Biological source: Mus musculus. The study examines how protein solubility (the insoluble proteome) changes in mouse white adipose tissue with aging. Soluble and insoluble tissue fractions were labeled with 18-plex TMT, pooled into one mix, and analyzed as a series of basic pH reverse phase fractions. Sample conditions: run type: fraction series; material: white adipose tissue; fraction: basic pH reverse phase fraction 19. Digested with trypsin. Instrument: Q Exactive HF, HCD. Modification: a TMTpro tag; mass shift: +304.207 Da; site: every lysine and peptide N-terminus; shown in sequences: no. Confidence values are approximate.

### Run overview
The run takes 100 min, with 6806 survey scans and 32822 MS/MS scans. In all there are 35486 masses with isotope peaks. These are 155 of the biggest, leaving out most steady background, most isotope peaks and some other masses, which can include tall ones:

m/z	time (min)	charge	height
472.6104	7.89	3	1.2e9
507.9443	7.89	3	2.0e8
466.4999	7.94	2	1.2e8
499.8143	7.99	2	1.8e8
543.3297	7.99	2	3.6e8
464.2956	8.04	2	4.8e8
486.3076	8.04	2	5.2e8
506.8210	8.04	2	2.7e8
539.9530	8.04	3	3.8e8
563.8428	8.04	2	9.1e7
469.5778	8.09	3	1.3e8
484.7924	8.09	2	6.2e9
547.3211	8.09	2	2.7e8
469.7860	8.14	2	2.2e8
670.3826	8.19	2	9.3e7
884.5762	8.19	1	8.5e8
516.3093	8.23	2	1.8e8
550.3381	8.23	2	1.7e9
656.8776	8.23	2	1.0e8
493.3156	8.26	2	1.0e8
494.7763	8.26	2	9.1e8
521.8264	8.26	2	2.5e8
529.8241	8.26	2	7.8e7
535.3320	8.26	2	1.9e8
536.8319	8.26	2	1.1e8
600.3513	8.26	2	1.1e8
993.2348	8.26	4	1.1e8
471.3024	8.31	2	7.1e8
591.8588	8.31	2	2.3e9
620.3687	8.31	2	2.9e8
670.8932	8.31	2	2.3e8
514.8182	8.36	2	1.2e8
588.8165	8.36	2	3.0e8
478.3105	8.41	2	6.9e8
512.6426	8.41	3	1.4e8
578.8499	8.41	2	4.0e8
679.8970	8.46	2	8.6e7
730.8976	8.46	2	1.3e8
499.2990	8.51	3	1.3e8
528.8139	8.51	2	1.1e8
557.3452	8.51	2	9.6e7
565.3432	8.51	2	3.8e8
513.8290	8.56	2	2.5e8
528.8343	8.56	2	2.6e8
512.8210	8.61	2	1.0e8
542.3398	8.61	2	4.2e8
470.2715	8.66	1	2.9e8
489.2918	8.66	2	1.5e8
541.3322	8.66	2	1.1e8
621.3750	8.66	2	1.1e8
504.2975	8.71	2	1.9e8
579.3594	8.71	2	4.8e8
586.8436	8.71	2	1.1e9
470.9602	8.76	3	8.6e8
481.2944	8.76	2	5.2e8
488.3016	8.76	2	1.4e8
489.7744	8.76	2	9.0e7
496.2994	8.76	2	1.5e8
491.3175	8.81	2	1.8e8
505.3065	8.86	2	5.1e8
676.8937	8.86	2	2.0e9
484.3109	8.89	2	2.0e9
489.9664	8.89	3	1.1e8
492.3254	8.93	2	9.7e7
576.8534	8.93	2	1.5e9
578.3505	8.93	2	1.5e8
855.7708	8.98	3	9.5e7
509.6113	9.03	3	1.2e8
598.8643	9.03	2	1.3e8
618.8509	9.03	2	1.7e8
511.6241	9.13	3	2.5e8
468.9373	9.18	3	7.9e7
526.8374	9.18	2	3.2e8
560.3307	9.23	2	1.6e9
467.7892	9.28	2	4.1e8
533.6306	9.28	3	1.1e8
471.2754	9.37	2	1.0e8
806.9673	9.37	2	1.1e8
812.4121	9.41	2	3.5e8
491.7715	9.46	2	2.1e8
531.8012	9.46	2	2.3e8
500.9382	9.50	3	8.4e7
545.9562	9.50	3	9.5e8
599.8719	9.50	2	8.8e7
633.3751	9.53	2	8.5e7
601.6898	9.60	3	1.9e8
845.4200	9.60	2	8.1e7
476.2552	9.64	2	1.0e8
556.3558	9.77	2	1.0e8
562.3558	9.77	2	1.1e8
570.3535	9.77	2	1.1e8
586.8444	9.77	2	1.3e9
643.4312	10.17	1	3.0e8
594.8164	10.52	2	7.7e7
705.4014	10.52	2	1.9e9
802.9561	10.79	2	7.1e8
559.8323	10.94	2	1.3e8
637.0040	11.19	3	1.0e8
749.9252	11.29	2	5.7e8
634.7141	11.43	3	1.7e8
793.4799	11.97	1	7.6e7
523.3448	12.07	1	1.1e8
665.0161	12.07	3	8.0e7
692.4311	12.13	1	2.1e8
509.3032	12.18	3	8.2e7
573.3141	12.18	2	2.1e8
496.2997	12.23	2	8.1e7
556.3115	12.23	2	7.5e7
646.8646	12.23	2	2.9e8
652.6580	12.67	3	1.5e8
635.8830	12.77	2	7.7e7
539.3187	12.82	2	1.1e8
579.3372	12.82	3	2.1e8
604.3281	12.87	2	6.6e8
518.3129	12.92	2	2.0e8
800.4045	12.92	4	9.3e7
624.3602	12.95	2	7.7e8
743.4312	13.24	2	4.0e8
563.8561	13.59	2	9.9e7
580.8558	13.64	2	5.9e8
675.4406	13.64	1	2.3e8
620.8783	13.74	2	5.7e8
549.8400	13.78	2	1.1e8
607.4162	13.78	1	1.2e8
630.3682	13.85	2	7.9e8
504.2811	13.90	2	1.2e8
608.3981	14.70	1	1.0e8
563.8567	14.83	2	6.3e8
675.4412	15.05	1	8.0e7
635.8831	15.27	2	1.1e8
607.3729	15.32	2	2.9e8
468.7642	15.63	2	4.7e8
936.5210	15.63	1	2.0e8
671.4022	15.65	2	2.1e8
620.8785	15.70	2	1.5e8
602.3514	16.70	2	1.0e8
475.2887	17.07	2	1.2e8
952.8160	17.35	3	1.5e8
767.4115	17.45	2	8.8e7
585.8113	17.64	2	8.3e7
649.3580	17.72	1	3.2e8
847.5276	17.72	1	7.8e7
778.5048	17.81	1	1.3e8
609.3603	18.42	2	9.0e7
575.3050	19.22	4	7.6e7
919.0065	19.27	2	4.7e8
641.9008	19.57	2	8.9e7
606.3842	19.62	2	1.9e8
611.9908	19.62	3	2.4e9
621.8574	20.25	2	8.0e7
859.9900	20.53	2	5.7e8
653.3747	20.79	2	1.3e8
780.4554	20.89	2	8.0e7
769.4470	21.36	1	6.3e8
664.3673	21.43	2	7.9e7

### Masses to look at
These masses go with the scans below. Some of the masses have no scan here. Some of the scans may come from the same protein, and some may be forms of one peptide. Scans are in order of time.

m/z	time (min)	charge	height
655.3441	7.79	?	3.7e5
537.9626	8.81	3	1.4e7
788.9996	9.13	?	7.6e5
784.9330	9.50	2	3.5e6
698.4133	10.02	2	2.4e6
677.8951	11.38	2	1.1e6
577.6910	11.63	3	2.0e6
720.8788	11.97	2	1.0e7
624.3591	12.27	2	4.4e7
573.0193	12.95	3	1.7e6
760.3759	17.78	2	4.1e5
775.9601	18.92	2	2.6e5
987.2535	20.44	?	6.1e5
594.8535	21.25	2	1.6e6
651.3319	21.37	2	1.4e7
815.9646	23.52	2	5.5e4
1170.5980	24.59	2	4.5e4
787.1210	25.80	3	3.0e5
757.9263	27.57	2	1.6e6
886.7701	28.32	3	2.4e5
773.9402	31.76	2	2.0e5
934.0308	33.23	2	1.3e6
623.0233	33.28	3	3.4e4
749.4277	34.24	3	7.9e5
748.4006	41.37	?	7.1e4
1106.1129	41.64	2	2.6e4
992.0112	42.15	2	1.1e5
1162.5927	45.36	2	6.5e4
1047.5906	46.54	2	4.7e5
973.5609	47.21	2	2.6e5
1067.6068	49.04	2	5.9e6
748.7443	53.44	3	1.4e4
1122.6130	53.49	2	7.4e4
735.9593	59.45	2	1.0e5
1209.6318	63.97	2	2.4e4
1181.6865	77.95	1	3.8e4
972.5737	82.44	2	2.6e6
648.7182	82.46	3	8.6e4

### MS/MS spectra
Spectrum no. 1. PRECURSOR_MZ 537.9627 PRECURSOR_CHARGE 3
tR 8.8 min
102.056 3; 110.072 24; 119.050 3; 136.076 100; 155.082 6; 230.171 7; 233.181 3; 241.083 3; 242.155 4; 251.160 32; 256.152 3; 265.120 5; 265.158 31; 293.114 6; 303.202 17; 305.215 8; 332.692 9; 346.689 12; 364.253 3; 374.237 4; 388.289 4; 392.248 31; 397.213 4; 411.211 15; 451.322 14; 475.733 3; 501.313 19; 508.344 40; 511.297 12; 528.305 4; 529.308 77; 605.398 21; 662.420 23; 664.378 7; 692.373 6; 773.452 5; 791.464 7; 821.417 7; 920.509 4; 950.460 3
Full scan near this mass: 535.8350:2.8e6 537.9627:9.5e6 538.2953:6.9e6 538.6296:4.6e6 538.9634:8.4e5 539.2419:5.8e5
Top candidate: SHYEEGPGK
Estimated confidence: 0.99
Annotated peaks: imm(E) 102.056; imm(H) 110.072; imm(Y) 136.076; int(GP) 155.082; b2-H2O++ 256.152; int(YE-CO) 265.120; b2++ 265.158; int(YE) 293.114; y3++ 303.202; intact tag 305.215; b3++ 346.689; a1 364.253; b1 392.248; b4++ 411.211; y1 451.322; b5++ 475.733; a2 501.313; y2 508.344; b2-H2O 511.297; b2 529.308; y3 605.398; y4 662.420; a3 664.378; b3 692.373; y5-H2O 773.452; y5 791.464; b4 821.417; y6 920.509; b5 950.460

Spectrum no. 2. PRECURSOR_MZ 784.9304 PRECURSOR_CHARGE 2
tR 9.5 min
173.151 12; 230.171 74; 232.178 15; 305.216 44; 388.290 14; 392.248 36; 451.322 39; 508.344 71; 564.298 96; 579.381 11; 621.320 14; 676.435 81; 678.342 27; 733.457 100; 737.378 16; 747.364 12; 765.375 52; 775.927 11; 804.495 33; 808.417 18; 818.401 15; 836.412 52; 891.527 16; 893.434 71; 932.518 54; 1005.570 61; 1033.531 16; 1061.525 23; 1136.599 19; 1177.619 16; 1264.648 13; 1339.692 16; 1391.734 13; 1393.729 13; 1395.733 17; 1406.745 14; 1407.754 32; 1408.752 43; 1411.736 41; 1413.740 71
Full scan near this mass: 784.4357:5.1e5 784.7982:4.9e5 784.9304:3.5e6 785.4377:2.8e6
Top candidate: SGDGGSAGPAGK
Estimated confidence: 0.90
Annotated peaks: intact tag 305.216; b1 392.248; y1 451.322; y2 508.344; b3 564.298; y3 579.381; b4 621.320; y4 676.435; b5 678.342; y5 733.457; a6 737.378; b6-H2O 747.364; b6 765.375; precursor-H2O++ 775.927; y6 804.495; a7 808.417; b7-H2O 818.401; b7 836.412; y7 891.527; b8 893.434; y9 1005.570; a10 1033.531; b10 1061.525; y11 1177.619

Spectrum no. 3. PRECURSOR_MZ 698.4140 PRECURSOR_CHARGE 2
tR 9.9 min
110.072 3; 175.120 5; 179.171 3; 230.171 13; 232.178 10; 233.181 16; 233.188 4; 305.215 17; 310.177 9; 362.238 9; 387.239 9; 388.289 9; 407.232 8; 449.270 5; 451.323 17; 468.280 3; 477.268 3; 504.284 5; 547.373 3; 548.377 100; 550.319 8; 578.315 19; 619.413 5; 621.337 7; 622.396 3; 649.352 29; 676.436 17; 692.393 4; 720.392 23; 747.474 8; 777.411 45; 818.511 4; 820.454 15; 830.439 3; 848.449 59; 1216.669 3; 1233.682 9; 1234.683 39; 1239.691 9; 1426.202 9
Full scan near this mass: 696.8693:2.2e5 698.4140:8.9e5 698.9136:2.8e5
Top candidate: GSEAAGAPK
Estimated confidence: 0.99
Annotated peaks: intact tag 305.215; b1 362.238; b2 449.270; y1 451.323; y2 548.377; a3 550.319; b3 578.315; y3 619.413; b4 649.352; y4 676.436; a5 692.393; b5 720.392; y5 747.474; b6 777.411; y6 818.511; a7 820.454; b7-H2O 830.439; b7 848.449

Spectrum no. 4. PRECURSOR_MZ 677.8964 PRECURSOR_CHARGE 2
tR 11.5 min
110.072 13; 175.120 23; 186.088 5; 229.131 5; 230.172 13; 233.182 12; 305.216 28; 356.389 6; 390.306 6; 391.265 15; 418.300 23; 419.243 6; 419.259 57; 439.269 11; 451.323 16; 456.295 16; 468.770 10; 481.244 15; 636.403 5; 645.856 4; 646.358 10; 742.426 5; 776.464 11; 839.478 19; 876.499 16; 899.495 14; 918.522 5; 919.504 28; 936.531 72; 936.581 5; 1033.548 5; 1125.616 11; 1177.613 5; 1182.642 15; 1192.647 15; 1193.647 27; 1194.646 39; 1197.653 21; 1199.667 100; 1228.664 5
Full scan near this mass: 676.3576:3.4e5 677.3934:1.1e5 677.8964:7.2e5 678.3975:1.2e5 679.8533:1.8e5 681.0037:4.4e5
Top candidate: NPPGTQPIAR
Estimated confidence: 0.99
Annotated peaks: y1 175.120; y2-NH3 229.131; intact tag 305.216; a1 391.265; b1 419.259; y4-NH3 439.269; y4 456.295; y9++ 468.770; int(PPGTQ) 481.244; y7 742.426; y8 839.478; b6 899.495; y9-H2O 918.522; y9-NH3 919.504; y9 936.531

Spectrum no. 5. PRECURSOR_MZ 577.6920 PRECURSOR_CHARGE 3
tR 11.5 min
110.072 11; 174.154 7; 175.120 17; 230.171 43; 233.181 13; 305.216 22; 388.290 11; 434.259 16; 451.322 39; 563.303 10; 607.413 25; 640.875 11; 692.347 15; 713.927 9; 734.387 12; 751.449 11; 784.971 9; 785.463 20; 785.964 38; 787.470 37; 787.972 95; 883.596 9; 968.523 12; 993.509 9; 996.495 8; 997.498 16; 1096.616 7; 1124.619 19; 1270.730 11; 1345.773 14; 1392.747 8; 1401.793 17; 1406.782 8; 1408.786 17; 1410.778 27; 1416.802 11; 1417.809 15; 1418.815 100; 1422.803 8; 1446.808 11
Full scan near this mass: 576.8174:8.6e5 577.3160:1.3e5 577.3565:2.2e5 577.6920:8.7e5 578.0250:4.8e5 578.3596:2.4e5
Top candidate: EEEKGVK
Estimated confidence: 0.90
Annotated peaks: intact tag 305.216; b1 434.259; y1 451.322; b2 563.303; y3 607.413; b6++ 640.875; b3 692.347

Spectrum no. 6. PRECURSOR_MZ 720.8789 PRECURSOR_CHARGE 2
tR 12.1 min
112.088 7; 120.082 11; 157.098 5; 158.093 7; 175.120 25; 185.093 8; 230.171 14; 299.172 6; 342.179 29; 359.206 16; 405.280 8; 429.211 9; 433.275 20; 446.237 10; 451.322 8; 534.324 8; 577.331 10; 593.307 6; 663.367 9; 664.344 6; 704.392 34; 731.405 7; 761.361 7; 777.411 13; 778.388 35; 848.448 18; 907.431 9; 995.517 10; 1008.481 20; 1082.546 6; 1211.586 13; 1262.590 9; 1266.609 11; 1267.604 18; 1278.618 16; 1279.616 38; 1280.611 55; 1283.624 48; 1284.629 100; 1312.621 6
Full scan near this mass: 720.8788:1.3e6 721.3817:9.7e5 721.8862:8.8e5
Top candidate: QTENAFSPSR
Estimated confidence: 0.99
Annotated peaks: imm(R-NH3) 112.088; imm(F) 120.082; int(SP-CO) 157.098; y1-NH3 158.093; y1 175.120; int(SP) 185.093; y3-NH3 342.179; y3 359.206; a1 405.280; y4-NH3 429.211; b1 433.275; y4 446.237; b2 534.324; y5 593.307; b3 663.367; y6 664.344; y7-NH3 761.361; b4 777.411; y7 778.388; b5 848.448; y8 907.431; b6 995.517; y9 1008.481; b7 1082.546

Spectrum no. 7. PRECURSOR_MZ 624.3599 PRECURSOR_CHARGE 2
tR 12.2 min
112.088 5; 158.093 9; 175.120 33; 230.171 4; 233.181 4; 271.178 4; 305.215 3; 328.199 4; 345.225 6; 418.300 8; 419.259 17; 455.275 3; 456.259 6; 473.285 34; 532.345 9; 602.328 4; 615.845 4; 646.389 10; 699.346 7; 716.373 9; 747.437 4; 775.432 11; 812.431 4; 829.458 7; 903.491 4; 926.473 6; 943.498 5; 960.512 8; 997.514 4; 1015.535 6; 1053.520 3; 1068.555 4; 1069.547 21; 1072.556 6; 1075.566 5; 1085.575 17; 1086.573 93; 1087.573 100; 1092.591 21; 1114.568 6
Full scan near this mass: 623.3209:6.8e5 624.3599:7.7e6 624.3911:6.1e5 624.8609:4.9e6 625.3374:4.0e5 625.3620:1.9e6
Top candidate: NLNEQGLR
Estimated confidence: 0.99
Annotated peaks: imm(R-NH3) 112.088; y1-NH3 158.093; y1 175.120; y2-NH3 271.178; intact tag 305.215; y3-NH3 328.199; y3 345.225; b1 419.259; y4-H2O 455.275; y4-NH3 456.259; y4 473.285; b2 532.345; y5 602.328; precursor-NH3++ 615.845; b3 646.389; y6-NH3 699.346; y6 716.373; a4 747.437; b4 775.432; y7-NH3 812.431; y7 829.458; b5 903.491; b6 960.512

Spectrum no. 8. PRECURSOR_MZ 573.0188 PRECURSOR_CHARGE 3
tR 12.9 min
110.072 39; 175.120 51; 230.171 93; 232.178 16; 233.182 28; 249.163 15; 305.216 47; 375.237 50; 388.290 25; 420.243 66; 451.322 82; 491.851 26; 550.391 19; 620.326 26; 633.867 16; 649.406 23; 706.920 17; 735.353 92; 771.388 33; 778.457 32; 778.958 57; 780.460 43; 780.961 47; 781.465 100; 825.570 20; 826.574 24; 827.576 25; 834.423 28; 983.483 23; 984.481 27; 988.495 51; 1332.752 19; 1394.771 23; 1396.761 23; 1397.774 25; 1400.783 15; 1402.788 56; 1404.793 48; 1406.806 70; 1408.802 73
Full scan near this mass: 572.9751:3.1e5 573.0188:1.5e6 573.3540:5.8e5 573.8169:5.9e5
Top candidate: DAEDVKK
Estimated confidence: 0.80
Annotated peaks: intact tag 305.216; b1 420.243; y1 451.322; y3++ 491.851; b3 620.326; b6++ 633.867; y6++ 649.406; b4 735.353; b5 834.423

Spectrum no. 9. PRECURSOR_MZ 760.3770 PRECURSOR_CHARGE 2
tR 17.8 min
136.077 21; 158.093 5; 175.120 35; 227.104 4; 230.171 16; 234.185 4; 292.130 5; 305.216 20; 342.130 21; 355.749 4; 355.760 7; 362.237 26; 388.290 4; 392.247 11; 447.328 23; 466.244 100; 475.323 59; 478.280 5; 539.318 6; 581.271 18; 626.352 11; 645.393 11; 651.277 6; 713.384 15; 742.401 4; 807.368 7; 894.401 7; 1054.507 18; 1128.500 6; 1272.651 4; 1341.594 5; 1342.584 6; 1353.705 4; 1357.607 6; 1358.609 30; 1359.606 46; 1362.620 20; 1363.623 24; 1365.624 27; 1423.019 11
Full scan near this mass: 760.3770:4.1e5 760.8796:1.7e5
Top candidate: SFSSPEDYQR
Estimated confidence: 0.99
Annotated peaks: imm(Y) 136.077; y1-NH3 158.093; y1 175.120; intact tag 305.216; int(PED) 342.130; b1 392.247; y3 466.244; b2 539.318; y4 581.271; b3 626.352; b4 713.384; y6 807.368; y7 894.401; b7 1054.507; y9 1128.500

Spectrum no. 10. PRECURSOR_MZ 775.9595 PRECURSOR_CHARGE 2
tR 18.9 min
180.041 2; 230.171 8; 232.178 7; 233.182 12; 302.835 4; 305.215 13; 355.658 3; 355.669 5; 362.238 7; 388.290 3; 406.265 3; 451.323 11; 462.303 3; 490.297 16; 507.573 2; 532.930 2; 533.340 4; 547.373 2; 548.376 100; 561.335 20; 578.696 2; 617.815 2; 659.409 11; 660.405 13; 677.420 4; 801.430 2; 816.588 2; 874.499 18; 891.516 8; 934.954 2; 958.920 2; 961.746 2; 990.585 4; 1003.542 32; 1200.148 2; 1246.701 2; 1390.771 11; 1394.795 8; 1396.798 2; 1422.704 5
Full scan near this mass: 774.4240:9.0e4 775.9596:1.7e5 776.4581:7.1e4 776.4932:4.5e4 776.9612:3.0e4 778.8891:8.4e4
Top candidate: GQAVDVEPK
Estimated confidence: 0.99
Annotated peaks: intact tag 305.215; b1 362.238; y1 451.323; a2 462.303; b2 490.297; a3 533.340; y2 548.376; b3 561.335; y3-H2O 659.409; b4 660.405; y3 677.420; b6 874.499; y5 891.516; y6 990.585; b7 1003.542

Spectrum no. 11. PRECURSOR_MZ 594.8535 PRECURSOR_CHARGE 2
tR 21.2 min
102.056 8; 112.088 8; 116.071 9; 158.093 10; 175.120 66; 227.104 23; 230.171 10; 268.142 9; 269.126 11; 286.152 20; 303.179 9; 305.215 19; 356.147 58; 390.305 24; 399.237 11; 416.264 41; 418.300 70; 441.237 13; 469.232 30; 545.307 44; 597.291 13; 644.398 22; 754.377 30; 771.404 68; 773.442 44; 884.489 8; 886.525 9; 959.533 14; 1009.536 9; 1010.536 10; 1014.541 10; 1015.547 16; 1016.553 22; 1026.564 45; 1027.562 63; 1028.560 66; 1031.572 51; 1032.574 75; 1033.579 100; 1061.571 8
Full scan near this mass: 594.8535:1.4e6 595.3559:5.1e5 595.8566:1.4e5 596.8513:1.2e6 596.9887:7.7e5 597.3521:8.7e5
Top candidate: LPEEIQR
Estimated confidence: 0.75
Annotated peaks: imm(E) 102.056; imm(R-NH3) 112.088; y1-NH3 158.093; y1 175.120; y2-NH3 286.152; y2 303.179; intact tag 305.215; int(PEE) 356.147; a1 390.305; y3-NH3 399.237; y3 416.264; b1 418.300; int(PEEI) 469.232; y4 545.307; int(PEEIQ) 597.291; b3 644.398; y6-NH3 754.377; y6 771.404; b4 773.442; b5 886.525

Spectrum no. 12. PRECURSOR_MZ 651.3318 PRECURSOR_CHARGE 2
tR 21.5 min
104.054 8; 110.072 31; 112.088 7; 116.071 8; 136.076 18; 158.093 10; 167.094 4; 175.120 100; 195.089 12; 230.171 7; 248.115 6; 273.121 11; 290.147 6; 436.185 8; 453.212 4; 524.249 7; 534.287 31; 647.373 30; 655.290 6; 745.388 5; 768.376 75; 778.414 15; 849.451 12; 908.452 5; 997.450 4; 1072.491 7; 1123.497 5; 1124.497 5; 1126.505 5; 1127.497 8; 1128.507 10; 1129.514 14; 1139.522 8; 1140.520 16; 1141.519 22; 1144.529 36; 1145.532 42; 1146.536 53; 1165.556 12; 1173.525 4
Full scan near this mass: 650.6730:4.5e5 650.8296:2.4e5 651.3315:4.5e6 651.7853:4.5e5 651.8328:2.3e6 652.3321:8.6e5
Top candidate: GGDLMAYDR
Estimated confidence: 0.99
Annotated peaks: imm(M) 104.054; imm(R-NH3) 112.088; imm(Y) 136.076; y1-NH3 158.093; y1 175.120; y2-NH3 273.121; y2 290.147; y3-NH3 436.185; y3 453.212; y4 524.249; b3 534.287; b4 647.373; y5 655.290; y6 768.376; b5 778.414; b6 849.451

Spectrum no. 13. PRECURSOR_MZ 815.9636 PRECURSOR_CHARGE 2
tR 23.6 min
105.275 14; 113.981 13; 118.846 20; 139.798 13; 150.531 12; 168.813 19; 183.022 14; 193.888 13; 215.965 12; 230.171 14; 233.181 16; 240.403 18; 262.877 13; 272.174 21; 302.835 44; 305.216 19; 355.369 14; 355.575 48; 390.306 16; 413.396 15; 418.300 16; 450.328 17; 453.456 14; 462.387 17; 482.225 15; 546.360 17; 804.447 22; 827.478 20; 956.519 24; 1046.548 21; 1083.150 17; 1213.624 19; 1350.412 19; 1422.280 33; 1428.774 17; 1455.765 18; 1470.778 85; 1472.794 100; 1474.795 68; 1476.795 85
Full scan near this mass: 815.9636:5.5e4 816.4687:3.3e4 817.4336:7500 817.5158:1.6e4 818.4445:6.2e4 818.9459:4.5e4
Top candidate: LQEENQVITPR
Estimated confidence: 0.99
Annotated peaks: y2 272.174; intact tag 305.216; a1 390.306; b1 418.300; b2 546.360; b4 804.447; y7 827.478; y8 956.519; b6 1046.548; y10 1213.624

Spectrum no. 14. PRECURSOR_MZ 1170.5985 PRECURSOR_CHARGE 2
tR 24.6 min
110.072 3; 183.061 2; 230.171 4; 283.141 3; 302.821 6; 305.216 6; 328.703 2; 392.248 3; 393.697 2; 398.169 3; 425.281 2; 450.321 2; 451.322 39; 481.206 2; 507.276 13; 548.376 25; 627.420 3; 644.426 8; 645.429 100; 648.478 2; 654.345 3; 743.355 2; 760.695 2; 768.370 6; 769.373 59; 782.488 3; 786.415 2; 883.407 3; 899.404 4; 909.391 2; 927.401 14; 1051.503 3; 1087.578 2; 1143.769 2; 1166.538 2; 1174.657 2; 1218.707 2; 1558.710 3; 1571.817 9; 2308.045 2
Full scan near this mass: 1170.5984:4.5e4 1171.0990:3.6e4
Top candidate: SDFDPGQDTYQHPPK
Estimated confidence: 0.99
Annotated peaks: imm(H) 110.072; int(PGQ) 283.141; intact tag 305.216; b1 392.248; int(DPGQ) 398.169; y1 451.322; b2 507.276; y2 548.376; y3-H2O 627.420; y3 645.429; b3 654.345; b4 769.373; y4 782.488; y11++ 786.415; b7 1051.503; b8 1166.538; y7 1174.657; b11 1558.710; y11 1571.817

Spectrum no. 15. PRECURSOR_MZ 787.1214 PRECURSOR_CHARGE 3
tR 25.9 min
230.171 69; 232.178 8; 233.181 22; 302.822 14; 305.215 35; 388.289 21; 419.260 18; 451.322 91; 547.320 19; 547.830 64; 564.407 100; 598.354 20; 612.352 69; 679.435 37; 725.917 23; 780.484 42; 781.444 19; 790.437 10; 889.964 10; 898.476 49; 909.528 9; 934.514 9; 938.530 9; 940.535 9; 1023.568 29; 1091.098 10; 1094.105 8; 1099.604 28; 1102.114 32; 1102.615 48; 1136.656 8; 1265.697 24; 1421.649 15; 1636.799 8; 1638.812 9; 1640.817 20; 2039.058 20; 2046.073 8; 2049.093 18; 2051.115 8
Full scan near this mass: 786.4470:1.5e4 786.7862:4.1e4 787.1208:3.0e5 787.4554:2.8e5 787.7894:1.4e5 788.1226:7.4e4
Top candidate: NQKDEINETDLK
Estimated confidence: 0.99
Annotated peaks: intact tag 305.215; b1 419.260; y1 451.322; b2 547.320; b4++ 547.830; y2 564.407; b5++ 612.352; y3 679.435; b7++ 725.917; y4 780.484; precursor-NH3+++ 781.444; b8++ 790.437; b10-NH3++ 889.964; b10++ 898.476; y5 909.528; y6 1023.568; y7 1136.656; y8 1265.697

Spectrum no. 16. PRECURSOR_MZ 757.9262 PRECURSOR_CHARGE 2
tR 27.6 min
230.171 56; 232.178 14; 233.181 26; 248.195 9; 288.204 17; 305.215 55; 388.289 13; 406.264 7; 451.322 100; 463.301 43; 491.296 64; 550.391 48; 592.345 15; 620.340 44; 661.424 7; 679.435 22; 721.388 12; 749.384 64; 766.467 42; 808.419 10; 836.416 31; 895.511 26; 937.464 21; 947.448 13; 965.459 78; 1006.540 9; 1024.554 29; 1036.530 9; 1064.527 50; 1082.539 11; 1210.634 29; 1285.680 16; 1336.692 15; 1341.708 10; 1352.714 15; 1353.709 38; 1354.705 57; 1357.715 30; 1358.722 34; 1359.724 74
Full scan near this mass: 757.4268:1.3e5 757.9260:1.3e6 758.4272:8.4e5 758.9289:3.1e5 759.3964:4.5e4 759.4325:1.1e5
Top candidate: WEESEVK
Estimated confidence: 0.99
Annotated peaks: intact tag 305.215; y1 451.322; a1 463.301; b1 491.296; y2 550.391; a2 592.345; b2 620.340; y3-H2O 661.424; y3 679.435; a3 721.388; b3 749.384; y4 766.467; a4 808.419; b4 836.416; y5 895.511; a5 937.464; b5-H2O 947.448; b5 965.459; y6-H2O 1006.540; y6 1024.554; a6 1036.530; b6 1064.527

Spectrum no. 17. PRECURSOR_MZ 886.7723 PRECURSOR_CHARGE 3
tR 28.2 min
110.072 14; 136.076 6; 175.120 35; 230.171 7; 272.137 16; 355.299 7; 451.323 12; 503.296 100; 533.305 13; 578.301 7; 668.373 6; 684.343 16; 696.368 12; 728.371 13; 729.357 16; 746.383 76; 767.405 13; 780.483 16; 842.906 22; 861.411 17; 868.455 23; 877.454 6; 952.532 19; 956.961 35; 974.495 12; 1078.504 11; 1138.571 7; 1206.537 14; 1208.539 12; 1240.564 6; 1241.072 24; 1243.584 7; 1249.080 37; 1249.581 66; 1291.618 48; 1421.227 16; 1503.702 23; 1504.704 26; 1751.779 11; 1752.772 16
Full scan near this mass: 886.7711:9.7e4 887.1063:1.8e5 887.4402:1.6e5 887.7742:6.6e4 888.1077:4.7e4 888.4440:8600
Top candidate: NNYATMRPDSTEIDQDTINR
Estimated confidence: 0.99
Annotated peaks: imm(Y) 136.076; y1 175.120; y2-NH3 272.137; y4 503.296; b2 533.305; b7++ 578.301; a3 668.373; b9++ 684.343; b3 696.368; y6-H2O 728.371; y6-NH3 729.357; y6 746.383; b4 767.405; b12++ 842.906; y7 861.411; b5 868.455; b14++ 956.961; y8 974.495; b16++ 1078.504; b7-NH3 1138.571; y11 1291.618; y13 1503.702; y13 isotope 1504.704

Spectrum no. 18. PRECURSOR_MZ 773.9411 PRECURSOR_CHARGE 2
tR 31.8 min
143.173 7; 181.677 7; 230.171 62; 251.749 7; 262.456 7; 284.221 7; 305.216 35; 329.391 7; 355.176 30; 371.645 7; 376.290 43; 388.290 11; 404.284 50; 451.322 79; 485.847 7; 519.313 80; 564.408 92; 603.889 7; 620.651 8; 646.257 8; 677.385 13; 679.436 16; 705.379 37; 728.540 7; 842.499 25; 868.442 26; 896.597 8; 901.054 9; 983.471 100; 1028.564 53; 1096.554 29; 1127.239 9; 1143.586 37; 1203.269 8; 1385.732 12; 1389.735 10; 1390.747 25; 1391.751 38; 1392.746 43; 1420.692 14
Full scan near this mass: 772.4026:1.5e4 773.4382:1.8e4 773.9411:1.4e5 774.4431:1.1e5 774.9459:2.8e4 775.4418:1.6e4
Top candidate: VDGEYDLK
Estimated confidence: 0.99
Annotated peaks: intact tag 305.216; a1 376.290; b1 404.284; y1 451.322; b2 519.313; y2 564.408; a4 677.385; y3 679.436; b4 705.379; y4 842.499; b5 868.442; b6 983.471; y6 1028.564; b7 1096.554; y7 1143.586

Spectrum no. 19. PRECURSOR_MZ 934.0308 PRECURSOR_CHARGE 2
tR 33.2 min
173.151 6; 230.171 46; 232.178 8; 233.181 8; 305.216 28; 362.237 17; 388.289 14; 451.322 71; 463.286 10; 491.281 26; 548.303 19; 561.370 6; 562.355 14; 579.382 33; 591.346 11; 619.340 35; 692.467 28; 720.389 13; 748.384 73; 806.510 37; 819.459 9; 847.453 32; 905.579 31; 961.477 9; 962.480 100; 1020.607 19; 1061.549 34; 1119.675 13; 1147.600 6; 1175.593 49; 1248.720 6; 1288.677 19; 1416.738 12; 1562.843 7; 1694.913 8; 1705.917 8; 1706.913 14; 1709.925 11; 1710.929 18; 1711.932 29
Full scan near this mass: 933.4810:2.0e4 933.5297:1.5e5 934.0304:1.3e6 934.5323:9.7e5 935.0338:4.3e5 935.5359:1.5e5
Top candidate: GEGAEVDVNLQK
Estimated confidence: 0.99
Annotated peaks: intact tag 305.216; b1 362.237; y1 451.322; a2 463.286; b2 491.281; b3 548.303; y2-H2O 561.370; y2-NH3 562.355; y2 579.382; a4 591.346; b4 619.340; y3 692.467; a5 720.389; b5 748.384; y4 806.510; a6 819.459; b6 847.453; y5 905.579; b7 962.480; y6 1020.607; b8 1061.549; y7 1119.675; a9 1147.600; b9 1175.593; y8 1248.720; b10 1288.677; b11 1416.738

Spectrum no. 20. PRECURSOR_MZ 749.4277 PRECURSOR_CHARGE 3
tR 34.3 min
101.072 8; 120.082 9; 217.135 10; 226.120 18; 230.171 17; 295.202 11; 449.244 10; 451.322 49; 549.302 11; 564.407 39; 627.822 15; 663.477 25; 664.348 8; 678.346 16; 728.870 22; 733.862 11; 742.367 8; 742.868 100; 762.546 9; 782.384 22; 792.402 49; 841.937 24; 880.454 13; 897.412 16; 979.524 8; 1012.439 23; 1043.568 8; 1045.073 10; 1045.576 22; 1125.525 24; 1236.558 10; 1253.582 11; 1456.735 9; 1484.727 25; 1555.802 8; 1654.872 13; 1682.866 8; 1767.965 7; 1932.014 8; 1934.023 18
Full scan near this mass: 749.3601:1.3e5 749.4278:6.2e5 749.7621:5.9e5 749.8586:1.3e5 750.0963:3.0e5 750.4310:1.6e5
Top candidate: SGRYEVEETEVVIK
Estimated confidence: 0.99
Annotated peaks: b5++ 449.244; y1 451.322; y2 564.407; b8++ 627.822; y3 663.477; b9++ 678.346; b10-H2O++ 733.862; b10++ 742.868; y4 762.546; b11++ 792.402; b12++ 841.937; b5-NH3 880.454; b6-NH3 979.524; a10 1456.735; b10 1484.727; a12 1654.872; b12 1682.866

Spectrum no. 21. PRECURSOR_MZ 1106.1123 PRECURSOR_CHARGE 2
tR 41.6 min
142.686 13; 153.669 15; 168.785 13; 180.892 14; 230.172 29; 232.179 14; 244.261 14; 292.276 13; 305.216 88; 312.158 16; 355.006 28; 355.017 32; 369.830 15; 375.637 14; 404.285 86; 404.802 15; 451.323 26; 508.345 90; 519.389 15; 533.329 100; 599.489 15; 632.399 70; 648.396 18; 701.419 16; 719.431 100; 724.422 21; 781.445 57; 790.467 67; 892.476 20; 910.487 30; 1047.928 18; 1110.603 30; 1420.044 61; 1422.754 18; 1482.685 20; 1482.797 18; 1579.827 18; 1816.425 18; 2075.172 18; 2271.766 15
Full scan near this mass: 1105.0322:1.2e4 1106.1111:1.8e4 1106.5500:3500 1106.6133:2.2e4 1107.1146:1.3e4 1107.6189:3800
Top candidate: VEVSAPDVSIEGSEGK
Estimated confidence: 0.99
Annotated peaks: intact tag 305.216; int(PDV) 312.158; b1 404.285; y1 451.323; y2 508.345; b2 533.329; b3 632.399; b4-H2O 701.419; b4 719.431; y4 724.422; y5 781.445; b5 790.467; y6-H2O 892.476; y6 910.487; y8 1110.603; y13 1579.827

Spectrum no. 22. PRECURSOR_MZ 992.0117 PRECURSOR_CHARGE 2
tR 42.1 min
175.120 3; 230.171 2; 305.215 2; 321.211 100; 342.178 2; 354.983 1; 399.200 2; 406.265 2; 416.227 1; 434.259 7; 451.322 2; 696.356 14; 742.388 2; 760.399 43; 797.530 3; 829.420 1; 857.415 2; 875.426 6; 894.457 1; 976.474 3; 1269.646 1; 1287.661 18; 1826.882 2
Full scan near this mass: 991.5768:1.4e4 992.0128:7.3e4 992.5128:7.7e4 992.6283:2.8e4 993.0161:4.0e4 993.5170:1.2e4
Top candidate: EFDPTITDGSLSGPSR
Estimated confidence: 0.99
Annotated peaks: y1 175.120; intact tag 305.215; y3-NH3 342.178; y4-NH3 399.200; a1 406.265; y4 416.227; b1 434.259; b3 696.356; y8-H2O 742.388; y8 760.399; y9-H2O 857.415; y9 875.426; b5 894.457; y10 976.474; y13-H2O 1269.646; y13 1287.661

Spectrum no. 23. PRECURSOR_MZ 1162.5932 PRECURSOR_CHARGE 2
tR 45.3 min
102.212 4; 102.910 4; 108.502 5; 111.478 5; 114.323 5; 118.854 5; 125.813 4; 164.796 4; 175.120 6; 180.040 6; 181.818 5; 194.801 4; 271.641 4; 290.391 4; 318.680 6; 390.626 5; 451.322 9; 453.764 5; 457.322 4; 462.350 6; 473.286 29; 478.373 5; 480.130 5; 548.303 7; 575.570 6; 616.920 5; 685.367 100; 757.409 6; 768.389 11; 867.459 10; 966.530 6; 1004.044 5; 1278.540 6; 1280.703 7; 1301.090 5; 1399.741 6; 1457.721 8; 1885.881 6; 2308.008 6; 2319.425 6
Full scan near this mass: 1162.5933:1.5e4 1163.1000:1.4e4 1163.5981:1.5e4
Top candidate: QDYGVVVSGVSEDPDLANR
Estimated confidence: 0.90
Annotated peaks: y1 175.120; y4 473.286; b2 548.303; y6 685.367; b4 768.389; b5 867.459; b6 966.530; y14 1457.721

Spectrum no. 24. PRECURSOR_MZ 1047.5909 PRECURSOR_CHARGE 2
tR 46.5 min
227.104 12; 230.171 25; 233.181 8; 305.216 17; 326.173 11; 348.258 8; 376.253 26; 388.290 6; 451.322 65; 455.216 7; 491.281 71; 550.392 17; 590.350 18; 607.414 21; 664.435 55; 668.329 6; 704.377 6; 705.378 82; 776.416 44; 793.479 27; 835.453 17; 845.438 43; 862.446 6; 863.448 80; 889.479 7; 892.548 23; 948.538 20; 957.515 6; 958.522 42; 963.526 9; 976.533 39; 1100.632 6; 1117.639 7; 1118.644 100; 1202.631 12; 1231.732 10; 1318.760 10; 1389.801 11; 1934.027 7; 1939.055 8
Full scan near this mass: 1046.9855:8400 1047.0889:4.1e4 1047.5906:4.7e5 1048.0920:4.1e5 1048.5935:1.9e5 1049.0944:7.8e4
Top candidate: ADVDASLPEVEGGVK
Estimated confidence: 0.99
Annotated peaks: int(PE) 227.104; intact tag 305.216; int(PEV) 326.173; a1 348.258; b1 376.253; y1 451.322; int(PEVE) 455.216; b2 491.281; y2 550.392; b3 590.350; y3 607.414; y4 664.435; b4 705.378; b5 776.416; y5 793.479; a6 835.453; b6-H2O 845.438; b6 863.448; y6 892.548; a7 948.538; b7-H2O 958.522; b7 976.533; y8-H2O 1100.632; y8 1118.644; b9 1202.631; y9 1231.732; y10 1318.760; y11 1389.801

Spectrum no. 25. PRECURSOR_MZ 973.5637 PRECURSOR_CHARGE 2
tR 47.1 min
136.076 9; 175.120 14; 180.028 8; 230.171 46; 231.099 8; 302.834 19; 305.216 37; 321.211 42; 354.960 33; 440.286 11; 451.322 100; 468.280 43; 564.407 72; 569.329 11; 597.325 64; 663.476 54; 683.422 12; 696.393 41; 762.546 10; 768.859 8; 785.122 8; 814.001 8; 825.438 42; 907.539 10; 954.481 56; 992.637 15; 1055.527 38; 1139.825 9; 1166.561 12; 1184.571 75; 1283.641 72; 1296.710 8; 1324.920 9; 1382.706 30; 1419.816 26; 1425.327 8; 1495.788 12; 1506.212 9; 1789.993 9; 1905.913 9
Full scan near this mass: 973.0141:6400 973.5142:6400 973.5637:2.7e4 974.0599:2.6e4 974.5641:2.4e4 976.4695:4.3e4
Relative to scan 20, the neutral mass is about 300.15 Da lighter. Recurring here: that scan's y1, y2, y3 and y4. Moved by the same mass: that scan's b10 to 1184.571 (b7 here), b12 to 1382.706 (b9 here).
Top candidate: YEVEETEVVIK
Estimated confidence: 0.99
Annotated peaks: imm(Y) 136.076; int(ET) 231.099; intact tag 305.216; a1 440.286; y1 451.322; b1 468.280; y2 564.407; a2 569.329; b2 597.325; y3 663.476; b3 696.393; y4 762.546; b4 825.438; b5 954.481; y6 992.637; b6 1055.527; b7-H2O 1166.561; b7 1184.571; b8 1283.641; b9 1382.706; b10 1495.788

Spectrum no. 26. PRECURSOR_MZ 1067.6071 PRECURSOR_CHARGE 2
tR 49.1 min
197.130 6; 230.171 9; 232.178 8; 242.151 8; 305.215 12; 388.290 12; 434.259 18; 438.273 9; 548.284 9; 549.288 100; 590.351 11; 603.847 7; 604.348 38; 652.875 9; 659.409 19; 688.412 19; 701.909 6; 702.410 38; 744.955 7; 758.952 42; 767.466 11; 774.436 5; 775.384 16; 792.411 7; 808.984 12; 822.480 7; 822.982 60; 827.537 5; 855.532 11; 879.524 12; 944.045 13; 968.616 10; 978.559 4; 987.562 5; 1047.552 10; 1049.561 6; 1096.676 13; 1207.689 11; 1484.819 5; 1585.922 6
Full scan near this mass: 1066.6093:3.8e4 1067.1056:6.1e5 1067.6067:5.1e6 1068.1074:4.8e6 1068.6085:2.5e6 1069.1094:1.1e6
Top candidate: EDPEKPVLQIESAA
Estimated confidence: 0.99
Annotated peaks: int(PV) 197.130; int(LQ) 242.151; intact tag 305.215; b1 434.259; int(PVLQ) 438.273; b2 549.288; int(PEK) 659.409; b7++ 702.410; b8++ 758.952; int(DPEK) 774.436; b4 775.384; b9++ 822.982; int(PEKPV) 855.532; b10++ 879.524; b11++ 944.045; int(PEKPVL) 968.616; b12-H2O++ 978.559; b12++ 987.562; b5 1207.689; y12 1585.922

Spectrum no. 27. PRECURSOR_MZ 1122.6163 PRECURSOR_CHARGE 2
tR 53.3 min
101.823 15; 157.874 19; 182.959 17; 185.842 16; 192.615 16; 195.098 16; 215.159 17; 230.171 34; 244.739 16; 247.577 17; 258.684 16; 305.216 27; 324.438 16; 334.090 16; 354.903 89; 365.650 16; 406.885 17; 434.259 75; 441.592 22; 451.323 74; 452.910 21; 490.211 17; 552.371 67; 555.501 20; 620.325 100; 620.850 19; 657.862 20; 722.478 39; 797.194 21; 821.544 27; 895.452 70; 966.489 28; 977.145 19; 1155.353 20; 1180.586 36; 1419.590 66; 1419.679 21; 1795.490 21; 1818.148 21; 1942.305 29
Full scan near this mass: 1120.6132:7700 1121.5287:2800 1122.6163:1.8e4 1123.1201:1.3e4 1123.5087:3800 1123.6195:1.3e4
Top candidate: EADFQAVDNEVGLTK
Estimated confidence: 0.99
Annotated peaks: intact tag 305.216; b1 434.259; y1 451.323; y2 552.371; b3 620.325; y4 722.478; y5 821.544; b5 895.452; b6 966.489; b8 1180.586

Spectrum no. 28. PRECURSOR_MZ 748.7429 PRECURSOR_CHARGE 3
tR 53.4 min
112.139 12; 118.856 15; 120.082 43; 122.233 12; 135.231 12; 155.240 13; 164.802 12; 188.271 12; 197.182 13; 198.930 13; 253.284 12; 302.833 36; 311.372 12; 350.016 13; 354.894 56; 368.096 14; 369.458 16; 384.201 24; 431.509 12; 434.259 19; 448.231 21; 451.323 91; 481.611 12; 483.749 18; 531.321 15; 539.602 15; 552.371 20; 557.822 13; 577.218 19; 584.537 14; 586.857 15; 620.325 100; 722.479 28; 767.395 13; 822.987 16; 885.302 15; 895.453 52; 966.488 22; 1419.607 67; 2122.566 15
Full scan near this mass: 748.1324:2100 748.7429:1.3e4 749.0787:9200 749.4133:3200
Same neutral mass as scan 27, at another charge and at about the same time. Shared peaks include that scan's b1, b3, b5, b6, y1, y2 and y4.
Top candidate: EADFQAVDNEVGLTK
Estimated confidence: 0.99
Annotated peaks: imm(F) 120.082; b1 434.259; y1 451.323; y2 552.371; b3 620.325; y4 722.479; b4 767.395; b5 895.453; b6 966.488

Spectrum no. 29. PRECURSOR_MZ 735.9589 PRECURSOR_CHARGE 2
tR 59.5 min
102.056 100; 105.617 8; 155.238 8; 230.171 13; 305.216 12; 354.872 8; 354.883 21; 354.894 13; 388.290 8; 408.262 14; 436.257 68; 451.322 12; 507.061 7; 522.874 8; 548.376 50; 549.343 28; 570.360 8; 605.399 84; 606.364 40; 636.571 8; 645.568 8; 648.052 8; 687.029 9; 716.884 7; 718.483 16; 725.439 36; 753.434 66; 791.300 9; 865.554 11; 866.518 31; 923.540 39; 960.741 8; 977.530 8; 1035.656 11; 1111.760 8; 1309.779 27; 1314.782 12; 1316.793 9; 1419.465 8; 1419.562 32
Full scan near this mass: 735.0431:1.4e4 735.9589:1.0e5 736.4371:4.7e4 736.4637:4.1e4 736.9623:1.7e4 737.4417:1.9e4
Top candidate: MLGFLGPK
Estimated confidence: 0.99
Annotated peaks: intact tag 305.216; a1 408.262; b1 436.257; y1 451.322; y2 548.376; b2 549.343; y3 605.399; b3 606.364; y4 718.483; a4 725.439; b4 753.434; y5 865.554; b5 866.518; b6 923.540; y7 1035.656

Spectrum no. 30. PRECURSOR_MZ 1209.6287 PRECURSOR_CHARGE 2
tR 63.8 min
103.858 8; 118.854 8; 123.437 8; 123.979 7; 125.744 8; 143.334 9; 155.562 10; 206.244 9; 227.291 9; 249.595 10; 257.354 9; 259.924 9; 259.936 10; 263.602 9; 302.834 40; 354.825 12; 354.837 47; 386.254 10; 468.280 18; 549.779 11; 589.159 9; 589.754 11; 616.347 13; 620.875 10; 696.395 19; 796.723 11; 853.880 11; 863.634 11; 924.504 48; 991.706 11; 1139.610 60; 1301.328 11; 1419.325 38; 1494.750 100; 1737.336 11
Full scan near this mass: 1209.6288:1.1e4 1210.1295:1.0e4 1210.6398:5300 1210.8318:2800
Top candidate: YVELDPEEPPSLEELQAR
Estimated confidence: 0.90
Annotated peaks: b1 468.280; y5 616.347; b3 696.395; b5 924.504; y10 1139.610; y13 1494.750

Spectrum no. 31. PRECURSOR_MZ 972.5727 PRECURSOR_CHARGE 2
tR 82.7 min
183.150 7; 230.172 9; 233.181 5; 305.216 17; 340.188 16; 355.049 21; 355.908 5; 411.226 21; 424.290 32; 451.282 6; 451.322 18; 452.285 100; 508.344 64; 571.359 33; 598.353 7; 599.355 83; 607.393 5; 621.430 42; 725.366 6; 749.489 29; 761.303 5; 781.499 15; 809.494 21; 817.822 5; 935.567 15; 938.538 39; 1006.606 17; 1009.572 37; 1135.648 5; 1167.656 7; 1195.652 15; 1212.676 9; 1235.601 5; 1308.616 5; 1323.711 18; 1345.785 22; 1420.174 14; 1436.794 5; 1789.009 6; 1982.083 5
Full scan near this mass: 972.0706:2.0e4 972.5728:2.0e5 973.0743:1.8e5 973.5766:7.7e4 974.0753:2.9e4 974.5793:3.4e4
Top candidate: FFPLEAWQIGK
Estimated confidence: 0.99
Annotated peaks: intact tag 305.216; int(PLE) 340.188; int(PLEA) 411.226; a1 424.290; y1 451.322; b1 452.285; y2 508.344; a2 571.359; b2 599.355; y3 621.430; int(PLEAWQ) 725.366; y4 749.489; a4 781.499; b4 809.494; y5 935.567; b5 938.538; y6 1006.606; b6 1009.572; y7 1135.648; a7 1167.656; b7 1195.652; b8 1323.711; y9 1345.785; b9 1436.794

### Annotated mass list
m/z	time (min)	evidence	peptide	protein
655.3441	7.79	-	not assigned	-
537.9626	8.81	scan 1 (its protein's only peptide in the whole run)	SHYEEGPGK	Cox7c (rests on one peptide)
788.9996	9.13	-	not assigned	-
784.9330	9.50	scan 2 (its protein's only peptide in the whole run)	SGDGGSAGPAGK	Cdv3 (rests on one peptide)
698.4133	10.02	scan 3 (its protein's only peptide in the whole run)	GSEAAGAPK	Surf6 (rests on one peptide)
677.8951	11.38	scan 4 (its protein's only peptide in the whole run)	NPPGTQPIAR	Nnat (rests on one peptide)
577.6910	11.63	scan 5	EEEKGVK	Cald1
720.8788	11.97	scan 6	QTENAFSPSR	a variant or close relative of Cald1
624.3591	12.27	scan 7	NLNEQGLR	Col6a2
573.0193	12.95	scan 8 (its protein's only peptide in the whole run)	DAEDVKK (uncertain)	Pkn2 (or a close relative), if the peptide is right (rests on one peptide)
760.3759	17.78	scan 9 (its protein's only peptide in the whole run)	SFSSPEDYQR	Rbm7 (rests on one peptide)
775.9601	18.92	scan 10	GQAVDVEPK	Hk1
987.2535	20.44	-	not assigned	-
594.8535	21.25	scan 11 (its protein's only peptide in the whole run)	LPEEIQR (uncertain)	Man1a1, if the peptide is right (rests on one peptide)
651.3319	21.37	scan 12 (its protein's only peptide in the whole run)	GGDLMAYDR	Hnrnpk (rests on one peptide)
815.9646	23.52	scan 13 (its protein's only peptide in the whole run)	LQEENQVITPR	Vil1 (rests on one peptide)
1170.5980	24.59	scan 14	SDFDPGQDTYQHPPK	Aco2
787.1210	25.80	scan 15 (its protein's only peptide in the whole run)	NQKDEINETDLK	Slc3a2 (rests on one peptide)
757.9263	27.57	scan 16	WEESEVK	Ahnak
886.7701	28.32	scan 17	NNYATMRPDSTEIDQDTINR	Col6a2
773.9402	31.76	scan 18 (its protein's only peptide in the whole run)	VDGEYDLK	Vps33b (rests on one peptide)
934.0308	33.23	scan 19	GEGAEVDVNLQK	Ahnak
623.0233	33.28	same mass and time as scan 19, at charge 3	GEGAEVDVNLQK	Ahnak
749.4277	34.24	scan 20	SGRYEVEETEVVIK	Cald1
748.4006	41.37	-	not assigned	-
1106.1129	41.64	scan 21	VEVSAPDVSIEGSEGK	Ahnak
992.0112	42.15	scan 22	EFDPTITDGSLSGPSR	Cald1
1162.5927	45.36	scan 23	QDYGVVVSGVSEDPDLANR	Cdh16
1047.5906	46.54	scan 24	ADVDASLPEVEGGVK	Ahnak
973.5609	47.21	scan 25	YEVEETEVVIK	Cald1
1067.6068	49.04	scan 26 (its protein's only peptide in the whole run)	EDPEKPVLQIESAA	Cavin3 (rests on one peptide)
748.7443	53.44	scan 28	EADFQAVDNEVGLTK	Slk
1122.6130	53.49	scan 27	EADFQAVDNEVGLTK	Slk
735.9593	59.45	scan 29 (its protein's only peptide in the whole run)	MLGFLGPK	Tap1 (rests on one peptide)
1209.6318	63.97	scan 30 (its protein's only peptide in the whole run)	YVELDPEEPPSLEELQAR	Plekha7 (or a close relative) (rests on one peptide)
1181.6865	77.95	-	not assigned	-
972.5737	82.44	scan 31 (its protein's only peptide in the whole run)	FFPLEAWQIGK	glutathione transferase (G3UYJ7) (rests on one peptide)
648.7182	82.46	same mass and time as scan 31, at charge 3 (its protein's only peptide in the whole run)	FFPLEAWQIGK	glutathione transferase (G3UYJ7) (rests on one peptide)

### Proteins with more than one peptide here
- Scans 5, 6, 20, 22 and 25: 5 peptides of Caldesmon 1 (Cald1, E9QA15) or of its close relatives.
- Scans 7 and 17: 2 peptides of Collagen alpha-2(VI) chain (Col6a2, Q02788). These scans cover residues 210-217 and 229-248 of its 1034 residues.
- Scans 16, 19, 21 and 24: 4 peptides of AHNAK nucleoprotein (Ahnak, E9Q616). These scans cover residues 784-799, 1462-1476, 1644-1655 and 5473-5479 of its 5656 residues.